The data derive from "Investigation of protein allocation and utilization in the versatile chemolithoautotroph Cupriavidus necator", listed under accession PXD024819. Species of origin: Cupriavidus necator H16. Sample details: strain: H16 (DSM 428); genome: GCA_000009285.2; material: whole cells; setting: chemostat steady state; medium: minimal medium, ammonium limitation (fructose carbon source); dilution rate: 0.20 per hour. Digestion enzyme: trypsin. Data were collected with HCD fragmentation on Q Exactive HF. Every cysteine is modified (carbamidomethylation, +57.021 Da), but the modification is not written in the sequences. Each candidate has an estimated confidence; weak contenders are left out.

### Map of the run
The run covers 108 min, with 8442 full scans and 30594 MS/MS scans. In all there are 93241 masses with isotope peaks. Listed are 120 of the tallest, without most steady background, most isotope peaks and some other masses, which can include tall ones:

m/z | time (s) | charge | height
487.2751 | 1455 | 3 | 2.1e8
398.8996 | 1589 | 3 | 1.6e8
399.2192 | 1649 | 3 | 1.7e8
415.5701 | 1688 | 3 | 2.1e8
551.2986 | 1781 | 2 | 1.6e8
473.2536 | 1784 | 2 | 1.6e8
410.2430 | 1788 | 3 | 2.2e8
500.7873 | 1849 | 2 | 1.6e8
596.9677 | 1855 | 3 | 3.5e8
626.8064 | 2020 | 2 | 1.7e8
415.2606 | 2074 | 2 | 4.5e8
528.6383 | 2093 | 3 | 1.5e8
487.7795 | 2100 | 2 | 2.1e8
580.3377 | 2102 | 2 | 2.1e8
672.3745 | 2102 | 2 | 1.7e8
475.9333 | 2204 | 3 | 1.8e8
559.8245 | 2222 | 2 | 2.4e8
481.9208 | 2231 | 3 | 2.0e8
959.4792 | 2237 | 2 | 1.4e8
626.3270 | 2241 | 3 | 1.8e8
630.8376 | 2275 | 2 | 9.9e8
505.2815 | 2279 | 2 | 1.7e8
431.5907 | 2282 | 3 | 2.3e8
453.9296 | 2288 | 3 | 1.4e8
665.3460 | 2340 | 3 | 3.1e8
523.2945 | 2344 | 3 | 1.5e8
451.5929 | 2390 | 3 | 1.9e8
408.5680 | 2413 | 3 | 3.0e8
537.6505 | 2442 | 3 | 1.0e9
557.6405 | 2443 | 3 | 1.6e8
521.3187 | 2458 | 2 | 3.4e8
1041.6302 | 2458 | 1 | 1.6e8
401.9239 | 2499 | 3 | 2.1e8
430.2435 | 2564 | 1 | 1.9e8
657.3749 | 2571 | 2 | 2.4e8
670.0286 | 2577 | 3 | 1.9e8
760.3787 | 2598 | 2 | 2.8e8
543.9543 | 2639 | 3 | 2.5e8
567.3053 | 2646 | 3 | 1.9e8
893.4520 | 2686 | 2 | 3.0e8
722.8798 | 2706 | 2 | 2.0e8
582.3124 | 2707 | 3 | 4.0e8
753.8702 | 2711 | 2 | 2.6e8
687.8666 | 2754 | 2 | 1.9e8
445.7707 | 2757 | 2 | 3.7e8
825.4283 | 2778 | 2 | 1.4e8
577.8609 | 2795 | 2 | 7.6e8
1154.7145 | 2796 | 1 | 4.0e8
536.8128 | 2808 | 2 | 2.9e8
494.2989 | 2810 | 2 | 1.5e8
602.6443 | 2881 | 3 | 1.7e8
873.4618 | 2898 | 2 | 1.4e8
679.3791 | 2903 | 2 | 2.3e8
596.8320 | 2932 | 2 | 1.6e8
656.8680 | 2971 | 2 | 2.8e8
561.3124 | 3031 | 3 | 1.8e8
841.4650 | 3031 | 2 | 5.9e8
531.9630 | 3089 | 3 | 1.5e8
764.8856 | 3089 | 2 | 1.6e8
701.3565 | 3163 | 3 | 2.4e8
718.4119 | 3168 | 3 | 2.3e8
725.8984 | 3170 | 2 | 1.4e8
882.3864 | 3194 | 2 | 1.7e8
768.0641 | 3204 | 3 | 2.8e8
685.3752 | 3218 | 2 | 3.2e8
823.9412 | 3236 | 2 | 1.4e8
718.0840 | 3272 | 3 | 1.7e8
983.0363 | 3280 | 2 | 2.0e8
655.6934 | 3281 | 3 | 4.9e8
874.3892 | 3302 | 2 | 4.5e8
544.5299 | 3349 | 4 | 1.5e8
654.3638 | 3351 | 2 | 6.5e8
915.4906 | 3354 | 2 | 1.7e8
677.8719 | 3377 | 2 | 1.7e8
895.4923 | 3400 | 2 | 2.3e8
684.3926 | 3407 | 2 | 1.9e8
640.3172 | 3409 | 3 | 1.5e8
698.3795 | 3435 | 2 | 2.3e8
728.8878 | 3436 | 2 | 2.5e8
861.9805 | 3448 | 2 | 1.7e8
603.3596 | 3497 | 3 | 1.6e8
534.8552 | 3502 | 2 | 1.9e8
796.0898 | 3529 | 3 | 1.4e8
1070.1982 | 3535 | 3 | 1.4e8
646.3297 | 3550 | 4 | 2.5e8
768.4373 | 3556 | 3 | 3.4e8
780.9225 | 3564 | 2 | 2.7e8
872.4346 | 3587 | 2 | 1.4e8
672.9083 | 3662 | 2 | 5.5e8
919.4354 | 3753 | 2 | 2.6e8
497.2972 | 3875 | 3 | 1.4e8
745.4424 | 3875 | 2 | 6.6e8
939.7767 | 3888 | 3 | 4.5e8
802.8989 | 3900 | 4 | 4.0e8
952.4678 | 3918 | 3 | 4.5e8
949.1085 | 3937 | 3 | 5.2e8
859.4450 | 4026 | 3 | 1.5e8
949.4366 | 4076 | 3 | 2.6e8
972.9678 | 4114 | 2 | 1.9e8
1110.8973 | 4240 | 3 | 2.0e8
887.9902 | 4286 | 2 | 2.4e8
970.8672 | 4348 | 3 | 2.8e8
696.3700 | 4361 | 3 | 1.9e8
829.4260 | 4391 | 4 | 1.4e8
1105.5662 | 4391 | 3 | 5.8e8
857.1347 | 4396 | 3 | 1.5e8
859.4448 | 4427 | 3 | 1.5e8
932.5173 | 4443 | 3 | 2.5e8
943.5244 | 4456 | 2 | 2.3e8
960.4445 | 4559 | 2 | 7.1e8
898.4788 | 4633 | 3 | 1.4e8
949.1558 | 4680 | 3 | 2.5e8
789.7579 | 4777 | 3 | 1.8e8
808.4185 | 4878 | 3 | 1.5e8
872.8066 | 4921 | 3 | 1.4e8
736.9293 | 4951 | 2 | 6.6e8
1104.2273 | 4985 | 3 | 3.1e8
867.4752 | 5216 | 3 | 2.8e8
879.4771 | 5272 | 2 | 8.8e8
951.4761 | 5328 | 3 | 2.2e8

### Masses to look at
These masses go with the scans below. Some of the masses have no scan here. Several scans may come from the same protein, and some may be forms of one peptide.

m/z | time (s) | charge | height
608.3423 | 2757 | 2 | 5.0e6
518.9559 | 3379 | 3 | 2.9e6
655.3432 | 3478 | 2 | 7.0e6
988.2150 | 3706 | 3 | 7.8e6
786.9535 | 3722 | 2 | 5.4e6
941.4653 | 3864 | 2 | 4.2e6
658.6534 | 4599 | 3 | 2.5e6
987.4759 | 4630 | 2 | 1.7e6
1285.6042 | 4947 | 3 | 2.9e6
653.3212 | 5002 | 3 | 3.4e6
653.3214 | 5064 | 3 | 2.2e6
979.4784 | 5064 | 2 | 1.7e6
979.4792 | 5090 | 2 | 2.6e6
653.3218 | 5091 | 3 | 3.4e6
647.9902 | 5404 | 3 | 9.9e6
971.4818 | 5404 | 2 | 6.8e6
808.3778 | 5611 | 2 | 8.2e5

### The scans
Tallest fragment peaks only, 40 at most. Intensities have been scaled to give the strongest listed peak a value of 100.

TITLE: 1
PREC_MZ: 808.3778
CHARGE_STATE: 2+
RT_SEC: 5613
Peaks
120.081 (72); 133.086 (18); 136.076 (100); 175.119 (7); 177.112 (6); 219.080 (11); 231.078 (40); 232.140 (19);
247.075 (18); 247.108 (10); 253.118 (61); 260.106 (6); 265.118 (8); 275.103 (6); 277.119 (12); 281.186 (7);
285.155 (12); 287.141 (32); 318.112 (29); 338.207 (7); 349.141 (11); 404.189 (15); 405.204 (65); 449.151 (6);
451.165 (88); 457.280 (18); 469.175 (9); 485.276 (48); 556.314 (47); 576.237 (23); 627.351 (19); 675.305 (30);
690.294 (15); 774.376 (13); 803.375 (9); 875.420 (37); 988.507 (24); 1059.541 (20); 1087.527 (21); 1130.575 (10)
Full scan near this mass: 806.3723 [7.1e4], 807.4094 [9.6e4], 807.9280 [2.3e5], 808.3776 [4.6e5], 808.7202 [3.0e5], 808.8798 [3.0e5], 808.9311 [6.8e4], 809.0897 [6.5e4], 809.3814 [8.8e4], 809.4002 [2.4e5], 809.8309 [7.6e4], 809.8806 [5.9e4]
First choice: DMAMQLLGNLFEYA 0.99
Annotated peaks:
136.076	immonium Y
120.081	immonium F
253.118	y2
318.112	b3
1087.527	b10
247.075	b2
690.294	b6
285.155	internal-LGN
219.080	a2
803.375	b7
449.151	b4

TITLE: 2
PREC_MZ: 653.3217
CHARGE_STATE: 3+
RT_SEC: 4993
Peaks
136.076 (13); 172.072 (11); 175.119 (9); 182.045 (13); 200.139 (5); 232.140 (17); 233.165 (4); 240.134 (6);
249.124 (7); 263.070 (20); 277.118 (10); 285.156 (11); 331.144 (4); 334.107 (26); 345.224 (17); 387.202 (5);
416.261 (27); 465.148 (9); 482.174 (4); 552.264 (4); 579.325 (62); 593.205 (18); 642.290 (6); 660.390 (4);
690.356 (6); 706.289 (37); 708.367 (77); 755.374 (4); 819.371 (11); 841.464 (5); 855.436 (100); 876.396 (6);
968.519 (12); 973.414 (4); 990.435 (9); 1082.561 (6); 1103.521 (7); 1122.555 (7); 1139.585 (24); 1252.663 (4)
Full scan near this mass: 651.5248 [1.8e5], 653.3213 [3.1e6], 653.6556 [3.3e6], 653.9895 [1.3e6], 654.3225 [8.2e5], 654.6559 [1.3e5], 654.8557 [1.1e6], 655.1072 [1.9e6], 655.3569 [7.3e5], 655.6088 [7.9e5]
First choice: DM(+15.99)AMQLLGNLFEYALGR 0.99
Annotated peaks:
855.436	y7
708.367	y6
579.325	y5
706.289	b6
416.261	y4
334.107	b3
1139.585	y10
263.070	b2
593.205	b5
232.140	y2
345.224	y3
136.076	immonium Y
968.519	y8
819.371	b7
285.156	internal-LGN
172.072	internal-GN
277.118	internal-FE
990.435	b9
465.148	b4
175.119	y1
1122.555	y10-17
1103.521	b10
249.124	internal-FE-28
690.356	y6-18
642.290	b6-64
876.396	b8
1082.561	y9
331.144	internal-AMQ
973.414	b9-17
755.374	b7-64
1252.663	y11

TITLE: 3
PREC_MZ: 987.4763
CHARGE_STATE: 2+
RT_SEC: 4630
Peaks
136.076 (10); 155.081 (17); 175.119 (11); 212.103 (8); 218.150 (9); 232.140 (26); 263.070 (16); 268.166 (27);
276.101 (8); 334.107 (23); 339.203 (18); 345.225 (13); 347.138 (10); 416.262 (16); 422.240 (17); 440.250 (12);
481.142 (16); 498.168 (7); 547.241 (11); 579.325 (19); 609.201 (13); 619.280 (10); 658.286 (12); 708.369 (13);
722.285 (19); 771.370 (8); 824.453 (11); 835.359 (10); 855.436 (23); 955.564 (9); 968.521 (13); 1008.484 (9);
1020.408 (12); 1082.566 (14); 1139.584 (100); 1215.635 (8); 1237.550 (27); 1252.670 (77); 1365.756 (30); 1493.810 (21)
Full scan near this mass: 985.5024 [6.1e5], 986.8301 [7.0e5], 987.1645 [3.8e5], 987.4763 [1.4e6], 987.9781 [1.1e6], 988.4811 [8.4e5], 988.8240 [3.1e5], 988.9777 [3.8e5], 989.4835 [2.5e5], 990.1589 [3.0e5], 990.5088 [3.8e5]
Compared with scan 2, this peptide measures about 15.99 Da heavier. Recurring here: scan 2's y4, y5, y6, y7, y8, y9, y10 and y11. Moved by the same mass: that scan's b4 to 481.142, b5 to 609.201, b6 to 722.285.
First choice: DM(+15.99)AM(+15.99)QLLGNLFEYALGR 0.99
Annotated peaks:
1139.584	y10
1252.670	y11
1365.756	y12
232.140	y2
334.107	b3
855.436	y7
1493.810	y13
579.325	y5
722.285	b6
263.070	b2
481.142	b4
416.262	y4
1082.566	y9
708.369	y6
345.225	y3
968.521	y8
609.201	b5
658.286	b6-64
175.119	y1
347.138	internal-AM(+15.99)Q
136.076	immonium Y
276.101	internal-M(+15.99)Q
771.370	b7-64

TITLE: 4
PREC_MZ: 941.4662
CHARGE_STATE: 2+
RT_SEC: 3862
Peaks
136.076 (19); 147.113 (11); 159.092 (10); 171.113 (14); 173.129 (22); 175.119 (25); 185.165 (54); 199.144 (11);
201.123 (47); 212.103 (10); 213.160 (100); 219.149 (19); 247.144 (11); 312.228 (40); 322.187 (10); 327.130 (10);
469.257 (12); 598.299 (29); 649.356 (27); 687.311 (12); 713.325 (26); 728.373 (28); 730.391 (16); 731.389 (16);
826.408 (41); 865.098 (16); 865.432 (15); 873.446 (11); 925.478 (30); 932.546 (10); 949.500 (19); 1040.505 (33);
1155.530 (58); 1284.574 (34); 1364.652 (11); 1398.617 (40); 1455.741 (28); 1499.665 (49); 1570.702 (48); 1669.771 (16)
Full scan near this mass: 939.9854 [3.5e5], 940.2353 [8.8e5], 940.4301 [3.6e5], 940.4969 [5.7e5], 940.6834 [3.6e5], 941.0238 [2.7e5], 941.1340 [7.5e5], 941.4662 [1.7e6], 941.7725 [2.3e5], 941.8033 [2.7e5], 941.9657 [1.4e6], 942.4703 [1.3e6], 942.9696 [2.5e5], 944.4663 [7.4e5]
First choice: LVVATNEN(+0.98)DVLDEFFR 0.99
Annotated peaks:
213.160	b2
1155.530	y9
185.165	a2
1499.665	y12
1570.702	y13
826.408	y6
1398.617	y11
312.228	b3
1284.574	y10
1040.505	y8
925.478	y7
598.299	y4
713.325	y5
175.119	y1
1669.771	y14
171.113	internal-VA
469.257	y3
199.144	internal-VV
322.187	y2

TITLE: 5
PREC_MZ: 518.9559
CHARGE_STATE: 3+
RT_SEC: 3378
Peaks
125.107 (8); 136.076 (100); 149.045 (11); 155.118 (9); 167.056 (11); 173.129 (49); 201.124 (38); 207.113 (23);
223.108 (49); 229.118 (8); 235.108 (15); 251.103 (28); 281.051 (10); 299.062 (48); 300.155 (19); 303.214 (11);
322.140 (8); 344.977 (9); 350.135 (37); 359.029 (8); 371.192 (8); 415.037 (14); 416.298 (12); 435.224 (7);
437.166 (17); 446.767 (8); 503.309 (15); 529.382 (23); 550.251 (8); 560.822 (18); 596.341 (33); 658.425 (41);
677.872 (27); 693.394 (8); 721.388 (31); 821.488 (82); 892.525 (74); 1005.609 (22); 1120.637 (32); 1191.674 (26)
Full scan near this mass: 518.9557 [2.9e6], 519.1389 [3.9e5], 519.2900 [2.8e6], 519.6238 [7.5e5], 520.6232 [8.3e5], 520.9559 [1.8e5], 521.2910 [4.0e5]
First choice: LSYADLAYEILRK 0.99
Annotated peaks:
136.076	immonium Y
821.488	y6
892.525	y7
223.108	internal-SY-28
173.129	a2
658.425	y5
201.124	b2
350.135	internal-YAD
596.341	y10(2+)
1120.637	y9
721.388	y12(2+)
251.103	internal-SY
677.872	y11(2+)
1191.674	y10
529.382	y4
207.113	internal-YA-28
1005.609	y8
300.155	internal-ADL
560.822	y9(2+)
437.166	internal-SYAD
235.108	internal-YA
503.309	y8(2+)
416.298	y3
303.214	y2
322.140	internal-SYA
229.118	internal-DL
446.767	y7(2+)
371.192	internal-ADLA
550.251	b5
435.224	b4

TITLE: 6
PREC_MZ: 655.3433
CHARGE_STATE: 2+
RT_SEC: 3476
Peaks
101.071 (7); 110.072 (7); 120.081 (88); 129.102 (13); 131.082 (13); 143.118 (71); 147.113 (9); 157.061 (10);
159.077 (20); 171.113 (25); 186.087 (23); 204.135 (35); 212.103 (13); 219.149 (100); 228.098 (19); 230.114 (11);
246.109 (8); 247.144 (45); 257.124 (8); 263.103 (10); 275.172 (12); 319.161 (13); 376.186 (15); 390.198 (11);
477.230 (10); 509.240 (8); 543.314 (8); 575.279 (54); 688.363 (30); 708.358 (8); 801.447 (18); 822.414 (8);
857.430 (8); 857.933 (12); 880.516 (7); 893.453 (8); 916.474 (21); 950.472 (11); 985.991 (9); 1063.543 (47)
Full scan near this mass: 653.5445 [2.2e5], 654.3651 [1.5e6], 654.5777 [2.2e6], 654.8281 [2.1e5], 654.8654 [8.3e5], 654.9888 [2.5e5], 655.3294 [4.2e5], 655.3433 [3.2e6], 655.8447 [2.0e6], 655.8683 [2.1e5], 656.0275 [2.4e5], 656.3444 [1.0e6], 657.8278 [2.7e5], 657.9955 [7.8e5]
First choice: FVFDLLGQDAGK 0.99
Annotated peaks:
219.149	a2
120.081	immonium F
143.118	internal-LG-28
575.279	y6
1063.543	y10
247.144	b2
204.135	y2
688.363	y7
171.113	internal-LG
186.087	internal-GQ
916.474	y9
801.447	y8
376.186	internal-FDL
129.102	y1-18
275.172	y3
390.198	y4
263.103	internal-FD
147.113	y1
509.240	b4
101.071	immonium Q

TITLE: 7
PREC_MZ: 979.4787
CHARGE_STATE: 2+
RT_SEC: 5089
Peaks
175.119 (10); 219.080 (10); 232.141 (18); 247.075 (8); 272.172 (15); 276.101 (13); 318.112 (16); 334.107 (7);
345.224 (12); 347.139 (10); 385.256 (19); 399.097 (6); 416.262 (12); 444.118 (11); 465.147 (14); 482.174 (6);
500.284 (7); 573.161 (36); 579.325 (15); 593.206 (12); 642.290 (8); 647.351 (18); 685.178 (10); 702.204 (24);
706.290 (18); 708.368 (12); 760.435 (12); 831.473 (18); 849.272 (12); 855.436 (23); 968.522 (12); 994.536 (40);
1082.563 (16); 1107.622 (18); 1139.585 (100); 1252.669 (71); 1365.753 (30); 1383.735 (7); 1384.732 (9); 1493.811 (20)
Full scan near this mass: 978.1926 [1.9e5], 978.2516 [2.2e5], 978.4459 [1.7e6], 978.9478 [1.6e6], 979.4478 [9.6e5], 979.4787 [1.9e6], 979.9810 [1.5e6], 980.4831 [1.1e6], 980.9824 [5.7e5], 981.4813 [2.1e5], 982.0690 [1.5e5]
Same neutral mass as scan 2, in a different charge state, but 2 min later. A modification may sit on another residue here, which would move the fragments between the two sites. Shared peaks include scan 2's y4, y5, y6, y7, y8, y9, y10 and y11.
First choice: DMAM(+15.99)QLLGNLFEYALGR 0.98
Annotated peaks:
1139.585	y10
1252.669	y11
1365.753	y12
855.436	y7
1493.811	y13
232.141	y2
706.290	b6
1082.563	y9
318.112	b3
579.325	y5
465.147	b4
276.101	internal-M(+15.99)Q
416.262	y4
968.522	y8
345.224	y3
593.206	b5
708.368	y6
347.139	internal-AM(+15.99)Q
175.119	y1
219.080	a2
247.075	b2
642.290	b6-64

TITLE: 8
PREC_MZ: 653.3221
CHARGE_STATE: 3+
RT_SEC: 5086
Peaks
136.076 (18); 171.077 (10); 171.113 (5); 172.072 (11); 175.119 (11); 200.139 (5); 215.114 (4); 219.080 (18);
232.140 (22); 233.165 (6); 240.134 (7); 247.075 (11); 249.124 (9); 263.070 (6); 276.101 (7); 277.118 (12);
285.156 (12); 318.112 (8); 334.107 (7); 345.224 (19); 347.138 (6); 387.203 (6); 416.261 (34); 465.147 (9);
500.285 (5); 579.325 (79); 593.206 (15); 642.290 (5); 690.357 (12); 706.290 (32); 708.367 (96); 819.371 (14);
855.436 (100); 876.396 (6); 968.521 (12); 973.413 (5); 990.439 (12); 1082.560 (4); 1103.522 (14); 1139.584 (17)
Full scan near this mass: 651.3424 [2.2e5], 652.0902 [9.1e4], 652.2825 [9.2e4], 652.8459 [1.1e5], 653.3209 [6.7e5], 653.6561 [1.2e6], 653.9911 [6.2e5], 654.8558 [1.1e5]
Same precursor as scan 2, but 2 min later. A modification may sit on another residue here, which would move the fragments between the two sites. The peaks in common include scan 2's y3, y4, y5, y6, y7, y8, y9 and y10.
First choice: DMAM(+15.99)QLLGNLFEYALGR 0.55; or DM(+15.99)AMQLLGNLFEYALGR 0.45
Annotated peaks under the best match:
855.436	y7
708.367	y6
579.325	y5
416.261	y4
706.290	b6
232.140	y2
345.224	y3
219.080	a2
136.076	immonium Y
1139.584	y10
593.206	b5
819.371	b7
1103.522	b10
277.118	internal-FE
285.156	internal-LGN
690.357	y6-18
968.521	y8
990.439	b9
175.119	y1
172.072	internal-GN
247.075	b2
465.147	b4
249.124	internal-FE-28
318.112	b3
276.101	internal-M(+15.99)Q
876.396	b8
347.138	internal-AM(+15.99)Q
973.413	b9-17
642.290	b6-64
171.113	internal-LG
1082.560	y9
215.114	y2-17

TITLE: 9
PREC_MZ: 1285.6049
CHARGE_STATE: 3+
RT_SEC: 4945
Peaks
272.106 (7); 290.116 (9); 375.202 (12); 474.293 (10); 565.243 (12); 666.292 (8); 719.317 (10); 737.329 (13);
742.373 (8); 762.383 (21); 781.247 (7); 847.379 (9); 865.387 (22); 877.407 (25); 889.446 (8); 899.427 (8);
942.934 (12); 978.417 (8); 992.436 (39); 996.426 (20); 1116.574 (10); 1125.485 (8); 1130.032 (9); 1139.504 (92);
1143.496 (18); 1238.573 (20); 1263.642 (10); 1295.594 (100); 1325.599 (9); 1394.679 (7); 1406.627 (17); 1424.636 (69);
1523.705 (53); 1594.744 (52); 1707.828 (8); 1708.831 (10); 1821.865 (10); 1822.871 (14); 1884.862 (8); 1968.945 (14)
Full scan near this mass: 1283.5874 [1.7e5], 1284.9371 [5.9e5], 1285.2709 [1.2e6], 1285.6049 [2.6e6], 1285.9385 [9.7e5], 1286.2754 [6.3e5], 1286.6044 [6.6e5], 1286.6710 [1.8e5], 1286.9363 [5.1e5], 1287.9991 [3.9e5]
First choice: MSAFQTAQMFSLQDANIFNLAVEGVFDDCQDIVK isolated at M+2 0.99
Annotated peaks:
1295.594	y11
1139.504	y9
1424.636	y12
1523.705	y13
1594.744	y14
992.436	y8
877.407	y7
865.387	b8
762.383	y6
996.426	b9
1238.573	y10
1143.496	b10
1406.627	y12-18
1822.871	y16 M+1
1968.945	y17
737.329	b7
375.202	internal-NIF
565.243	b5
474.293	y4
1708.831	y15 M+1
719.317	b7-18
1821.865	y16
1325.599	b12-18
290.116	b3
847.379	b8-18
1884.862	b17
1707.828	y15
1125.485	b10-18
978.417	b9-18
666.292	b6
272.106	b3-18

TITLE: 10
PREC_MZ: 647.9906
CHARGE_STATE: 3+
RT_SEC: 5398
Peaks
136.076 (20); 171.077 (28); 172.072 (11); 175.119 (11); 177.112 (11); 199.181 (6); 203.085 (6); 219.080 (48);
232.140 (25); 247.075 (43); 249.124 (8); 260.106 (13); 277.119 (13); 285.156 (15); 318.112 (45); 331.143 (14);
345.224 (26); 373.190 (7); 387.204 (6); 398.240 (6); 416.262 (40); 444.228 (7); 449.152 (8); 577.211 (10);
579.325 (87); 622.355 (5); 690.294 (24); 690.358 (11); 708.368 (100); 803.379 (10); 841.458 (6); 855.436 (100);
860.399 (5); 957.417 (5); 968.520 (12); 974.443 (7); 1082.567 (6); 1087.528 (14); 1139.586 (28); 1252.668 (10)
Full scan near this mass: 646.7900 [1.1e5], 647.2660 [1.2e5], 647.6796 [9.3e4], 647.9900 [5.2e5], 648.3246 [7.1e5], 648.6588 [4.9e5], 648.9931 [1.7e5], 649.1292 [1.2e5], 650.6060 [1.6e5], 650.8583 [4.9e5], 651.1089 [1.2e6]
Compared with scan 7, the neutral mass is about 15.99 Da lighter. Shared peaks include scan 7's y4, y5, y6, y7, y8, y9, y10 and y11. Shifted by that mass: that scan's b4 to 449.152, b5 to 577.211, b6 to 690.294.
First choice: DMAMQLLGNLFEYALGR 0.99
Annotated peaks:
855.436	y7
708.368	y6
579.325	y5
219.080	a2
318.112	b3
247.075	b2
416.262	y4
1139.586	y10
345.224	y3
232.140	y2
690.294	b6
136.076	immonium Y
285.156	internal-LGN
331.143	internal-AMQ
1087.528	b10
277.119	internal-FE
260.106	internal-MQ
968.520	y8
172.072	internal-GN
690.358	y6-18
175.119	y1
803.379	b7
1252.668	y11
577.211	b5
449.152	b4
249.124	internal-FE-28
974.443	b9
444.228	internal-AMQL
373.190	internal-MQL
398.240	internal-LLGN
1082.567	y9
203.085	internal-MA
860.399	b8
957.417	b9-17

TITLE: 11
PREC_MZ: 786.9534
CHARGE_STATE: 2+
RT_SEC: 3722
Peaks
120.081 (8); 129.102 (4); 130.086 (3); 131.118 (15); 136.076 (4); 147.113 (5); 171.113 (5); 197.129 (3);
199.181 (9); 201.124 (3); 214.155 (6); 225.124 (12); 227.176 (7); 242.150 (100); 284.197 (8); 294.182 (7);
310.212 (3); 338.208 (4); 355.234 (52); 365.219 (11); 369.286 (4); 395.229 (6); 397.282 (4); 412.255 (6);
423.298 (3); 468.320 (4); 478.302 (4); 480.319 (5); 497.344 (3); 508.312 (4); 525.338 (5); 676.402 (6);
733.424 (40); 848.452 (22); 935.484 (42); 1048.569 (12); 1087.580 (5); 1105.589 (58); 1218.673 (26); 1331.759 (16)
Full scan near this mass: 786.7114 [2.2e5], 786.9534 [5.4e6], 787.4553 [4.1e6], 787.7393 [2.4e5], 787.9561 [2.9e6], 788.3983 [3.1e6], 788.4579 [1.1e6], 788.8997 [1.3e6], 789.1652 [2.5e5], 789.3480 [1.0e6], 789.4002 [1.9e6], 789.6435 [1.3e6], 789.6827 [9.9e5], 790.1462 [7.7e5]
First choice: LQLLGLSN(+0.98)GPTLAFK 0.99
Annotated peaks:
242.150	b2
1105.589	y11
355.234	b3
935.484	y9
733.424	y7
1218.673	y12
848.452	y8
1331.759	y13
1048.569	y10
225.124	b2-17
365.219	y3
199.181	internal-LL-28
284.197	internal-LLG
120.081	immonium F
294.182	y2
227.176	internal-LL
676.402	y6
412.255	internal-QLLG
214.155	a2
525.338	b5
147.113	y1
171.113	internal-LG
1087.580	y11-18
338.208	b3-17
468.320	b4
397.282	internal-LLGL
129.102	y1-18
478.302	y4
508.312	b5-17
497.344	a5
201.124	internal-LS
130.086	y1-17

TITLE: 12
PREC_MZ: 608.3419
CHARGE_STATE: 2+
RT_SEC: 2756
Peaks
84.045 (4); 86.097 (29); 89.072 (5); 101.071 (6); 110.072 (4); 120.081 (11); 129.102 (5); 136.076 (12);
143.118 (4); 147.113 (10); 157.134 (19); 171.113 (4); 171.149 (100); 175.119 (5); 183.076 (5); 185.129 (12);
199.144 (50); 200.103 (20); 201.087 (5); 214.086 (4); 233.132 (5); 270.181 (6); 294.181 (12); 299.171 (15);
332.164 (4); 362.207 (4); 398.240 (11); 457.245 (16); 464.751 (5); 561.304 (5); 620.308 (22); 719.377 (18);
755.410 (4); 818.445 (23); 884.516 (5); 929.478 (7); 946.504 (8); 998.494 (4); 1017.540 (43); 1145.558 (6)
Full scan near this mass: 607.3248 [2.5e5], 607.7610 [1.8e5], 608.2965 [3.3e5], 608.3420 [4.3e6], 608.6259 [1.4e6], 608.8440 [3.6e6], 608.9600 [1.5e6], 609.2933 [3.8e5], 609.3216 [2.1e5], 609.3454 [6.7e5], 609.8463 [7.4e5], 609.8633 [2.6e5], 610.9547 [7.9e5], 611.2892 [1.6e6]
First choice: VVAQVVYYFK 0.99
Annotated peaks:
171.149	a2
199.144	b2
1017.540	y8
818.445	y6
620.308	y4
200.103	internal-AQ
719.377	y5
457.245	y3
299.171	internal-VAQ
136.076	immonium Y
294.181	y2
398.240	b4
120.081	immonium F
147.113	y1
946.504	y7
929.478	y7-17
270.181	b3
101.071	immonium Q
129.102	y1-18
143.118	internal-VA-28
362.207	internal-VVY
171.113	internal-VA
84.045	immonium Q-17

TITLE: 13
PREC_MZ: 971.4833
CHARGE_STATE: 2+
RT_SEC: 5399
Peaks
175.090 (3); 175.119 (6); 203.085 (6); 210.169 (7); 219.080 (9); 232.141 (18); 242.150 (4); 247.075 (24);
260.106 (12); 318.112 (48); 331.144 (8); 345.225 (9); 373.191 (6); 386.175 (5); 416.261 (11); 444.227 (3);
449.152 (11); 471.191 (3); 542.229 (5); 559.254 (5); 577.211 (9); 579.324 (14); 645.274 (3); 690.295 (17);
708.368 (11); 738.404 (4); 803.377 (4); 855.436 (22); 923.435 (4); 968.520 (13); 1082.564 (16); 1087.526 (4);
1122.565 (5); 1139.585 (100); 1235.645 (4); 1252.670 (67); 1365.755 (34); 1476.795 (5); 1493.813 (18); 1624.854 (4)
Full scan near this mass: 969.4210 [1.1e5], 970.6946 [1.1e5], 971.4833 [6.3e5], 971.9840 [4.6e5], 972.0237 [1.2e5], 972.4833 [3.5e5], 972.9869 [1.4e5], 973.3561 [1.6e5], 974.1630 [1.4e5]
Same neutral mass as scan 10, in a different charge state and at about the same time. Recurring here: that scan's y4, y5, y6, y7, y8, y9, y10 and y11.
First choice: DMAMQLLGNLFEYALGR 0.99
Annotated peaks:
1139.585	y10
1252.670	y11
318.112	b3
1365.755	y12
247.075	b2
855.436	y7
1493.813	y13
232.141	y2
690.295	b6
1082.564	y9
579.324	y5
968.520	y8
260.106	internal-MQ
449.152	b4
708.368	y6
416.261	y4
345.225	y3
577.211	b5
219.080	a2
331.144	internal-AMQ
175.119	y1
373.191	internal-MQL
203.085	internal-MA
1476.795	y13-17
1122.565	y10-17
738.404	y13-18(2+)
803.377	b7
242.150	internal-QL
1087.526	b10
1624.854	y14
1235.645	y11-17
444.227	internal-AMQL
175.090	internal-MA-28

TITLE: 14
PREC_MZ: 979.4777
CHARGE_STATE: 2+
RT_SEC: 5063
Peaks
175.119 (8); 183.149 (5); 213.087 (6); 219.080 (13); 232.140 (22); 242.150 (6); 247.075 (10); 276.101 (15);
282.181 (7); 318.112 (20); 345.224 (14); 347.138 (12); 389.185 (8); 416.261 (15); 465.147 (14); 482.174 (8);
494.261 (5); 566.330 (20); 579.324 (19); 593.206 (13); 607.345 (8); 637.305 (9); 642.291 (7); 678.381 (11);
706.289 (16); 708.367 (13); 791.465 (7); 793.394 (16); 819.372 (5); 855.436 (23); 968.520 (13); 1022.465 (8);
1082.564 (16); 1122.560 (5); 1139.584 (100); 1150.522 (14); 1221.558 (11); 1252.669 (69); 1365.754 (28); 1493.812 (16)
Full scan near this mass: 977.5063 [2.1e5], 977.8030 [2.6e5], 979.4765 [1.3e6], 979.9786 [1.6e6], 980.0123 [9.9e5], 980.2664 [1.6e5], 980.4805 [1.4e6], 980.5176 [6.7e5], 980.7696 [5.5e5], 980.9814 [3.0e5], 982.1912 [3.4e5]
Same precursor as scan 7 and at about the same time. Shared peaks include scan 7's y6, y7, y8, y9, y10, y11, y12 and y13.
First choice: DMAM(+15.99)QLLGNLFEYALGR 0.99
Annotated peaks:
1139.584	y10
1252.669	y11
1365.754	y12
855.436	y7
232.140	y2
318.112	b3
579.324	y5
706.289	b6
1493.812	y13
1082.564	y9
276.101	internal-M(+15.99)Q
416.261	y4
465.147	b4
345.224	y3
968.520	y8
708.367	y6
593.206	b5
219.080	a2
347.138	internal-AM(+15.99)Q
247.075	b2
175.119	y1
389.185	internal-M(+15.99)QL
642.291	b6-64
242.150	internal-QL
819.372	b7
1122.560	y10-17

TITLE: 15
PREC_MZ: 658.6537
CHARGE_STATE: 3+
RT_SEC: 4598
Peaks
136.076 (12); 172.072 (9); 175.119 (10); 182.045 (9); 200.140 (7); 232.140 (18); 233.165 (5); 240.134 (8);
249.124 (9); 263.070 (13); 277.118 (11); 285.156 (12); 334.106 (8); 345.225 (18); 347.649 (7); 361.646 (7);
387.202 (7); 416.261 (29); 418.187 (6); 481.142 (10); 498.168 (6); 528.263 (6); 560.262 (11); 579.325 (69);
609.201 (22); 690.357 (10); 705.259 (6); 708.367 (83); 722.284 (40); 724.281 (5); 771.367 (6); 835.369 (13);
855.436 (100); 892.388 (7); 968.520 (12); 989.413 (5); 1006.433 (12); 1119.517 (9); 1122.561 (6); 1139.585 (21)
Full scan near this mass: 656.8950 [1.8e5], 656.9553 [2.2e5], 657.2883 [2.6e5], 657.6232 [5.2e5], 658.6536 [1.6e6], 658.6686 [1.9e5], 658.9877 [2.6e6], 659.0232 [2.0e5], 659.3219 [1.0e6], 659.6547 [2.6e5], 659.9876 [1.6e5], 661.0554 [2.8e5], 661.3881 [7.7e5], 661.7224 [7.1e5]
The same neutral mass as scan 3, in a different charge state. The peaks in common include that scan's y2, y3, y4, y5, y6, y7, y8 and y10.
First choice: DM(+15.99)AM(+15.99)QLLGNLFEYALGR 0.99
Annotated peaks:
855.436	y7
708.367	y6
579.325	y5
722.284	b6
416.261	y4
609.201	b5
1139.585	y10
345.225	y3
232.140	y2
263.070	b2
835.369	b7
968.520	y8
285.156	internal-LGN
136.076	immonium Y
1006.433	b9
277.118	internal-FE
481.142	b4
690.357	y6-18
175.119	y1
1119.517	b10
172.072	internal-GN
249.124	internal-FE-28
334.106	b3
892.388	b8
1122.561	y10-17
705.259	b6-17
771.367	b7-64
989.413	b9-17

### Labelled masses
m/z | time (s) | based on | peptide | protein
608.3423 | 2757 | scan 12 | VVAQVVYYFK | thrC
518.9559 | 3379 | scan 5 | LSYADLAYEILRK | thrC
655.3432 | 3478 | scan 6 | FVFDLLGQDAGK | thrC
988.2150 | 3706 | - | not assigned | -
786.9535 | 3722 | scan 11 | LQLLGLSN(+0.98)GPTLAFK | thrC
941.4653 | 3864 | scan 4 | LVVATNEN(+0.98)DVLDEFFR | thrC
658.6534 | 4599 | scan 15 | DM(+15.99)AM(+15.99)QLLGNLFEYALGR | thrC
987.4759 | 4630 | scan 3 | DM(+15.99)AM(+15.99)QLLGNLFEYALGR | thrC
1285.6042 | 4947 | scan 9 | MSAFQTAQMFSLQDANIFNLAVEGVFDDCQDIVK isolated at M+2 | thrC
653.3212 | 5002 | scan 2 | DM(+15.99)AMQLLGNLFEYALGR | thrC
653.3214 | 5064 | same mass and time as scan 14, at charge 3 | DMAM(+15.99)QLLGNLFEYALGR | thrC
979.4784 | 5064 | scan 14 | DMAM(+15.99)QLLGNLFEYALGR | thrC
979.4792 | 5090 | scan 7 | DMAM(+15.99)QLLGNLFEYALGR | thrC
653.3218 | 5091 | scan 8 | DMAM(+15.99)QLLGNLFEYALGR (site uncertain) | thrC
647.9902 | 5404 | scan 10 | DMAMQLLGNLFEYALGR | thrC
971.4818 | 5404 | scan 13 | DMAMQLLGNLFEYALGR | thrC
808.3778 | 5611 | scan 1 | DMAMQLLGNLFEYA | thrC

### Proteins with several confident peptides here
- Scans 1, 2, 3, 4, 5, 6, 7, 8, 9, 10, 11, 12, 13, 14 and 15: 8 peptides of Threonine synthase (thrC, Q0K9F9). These scans cover residues 49-61, 110-141, 181-214, 239-248, 289-304 and 335-346 of its 481 residues.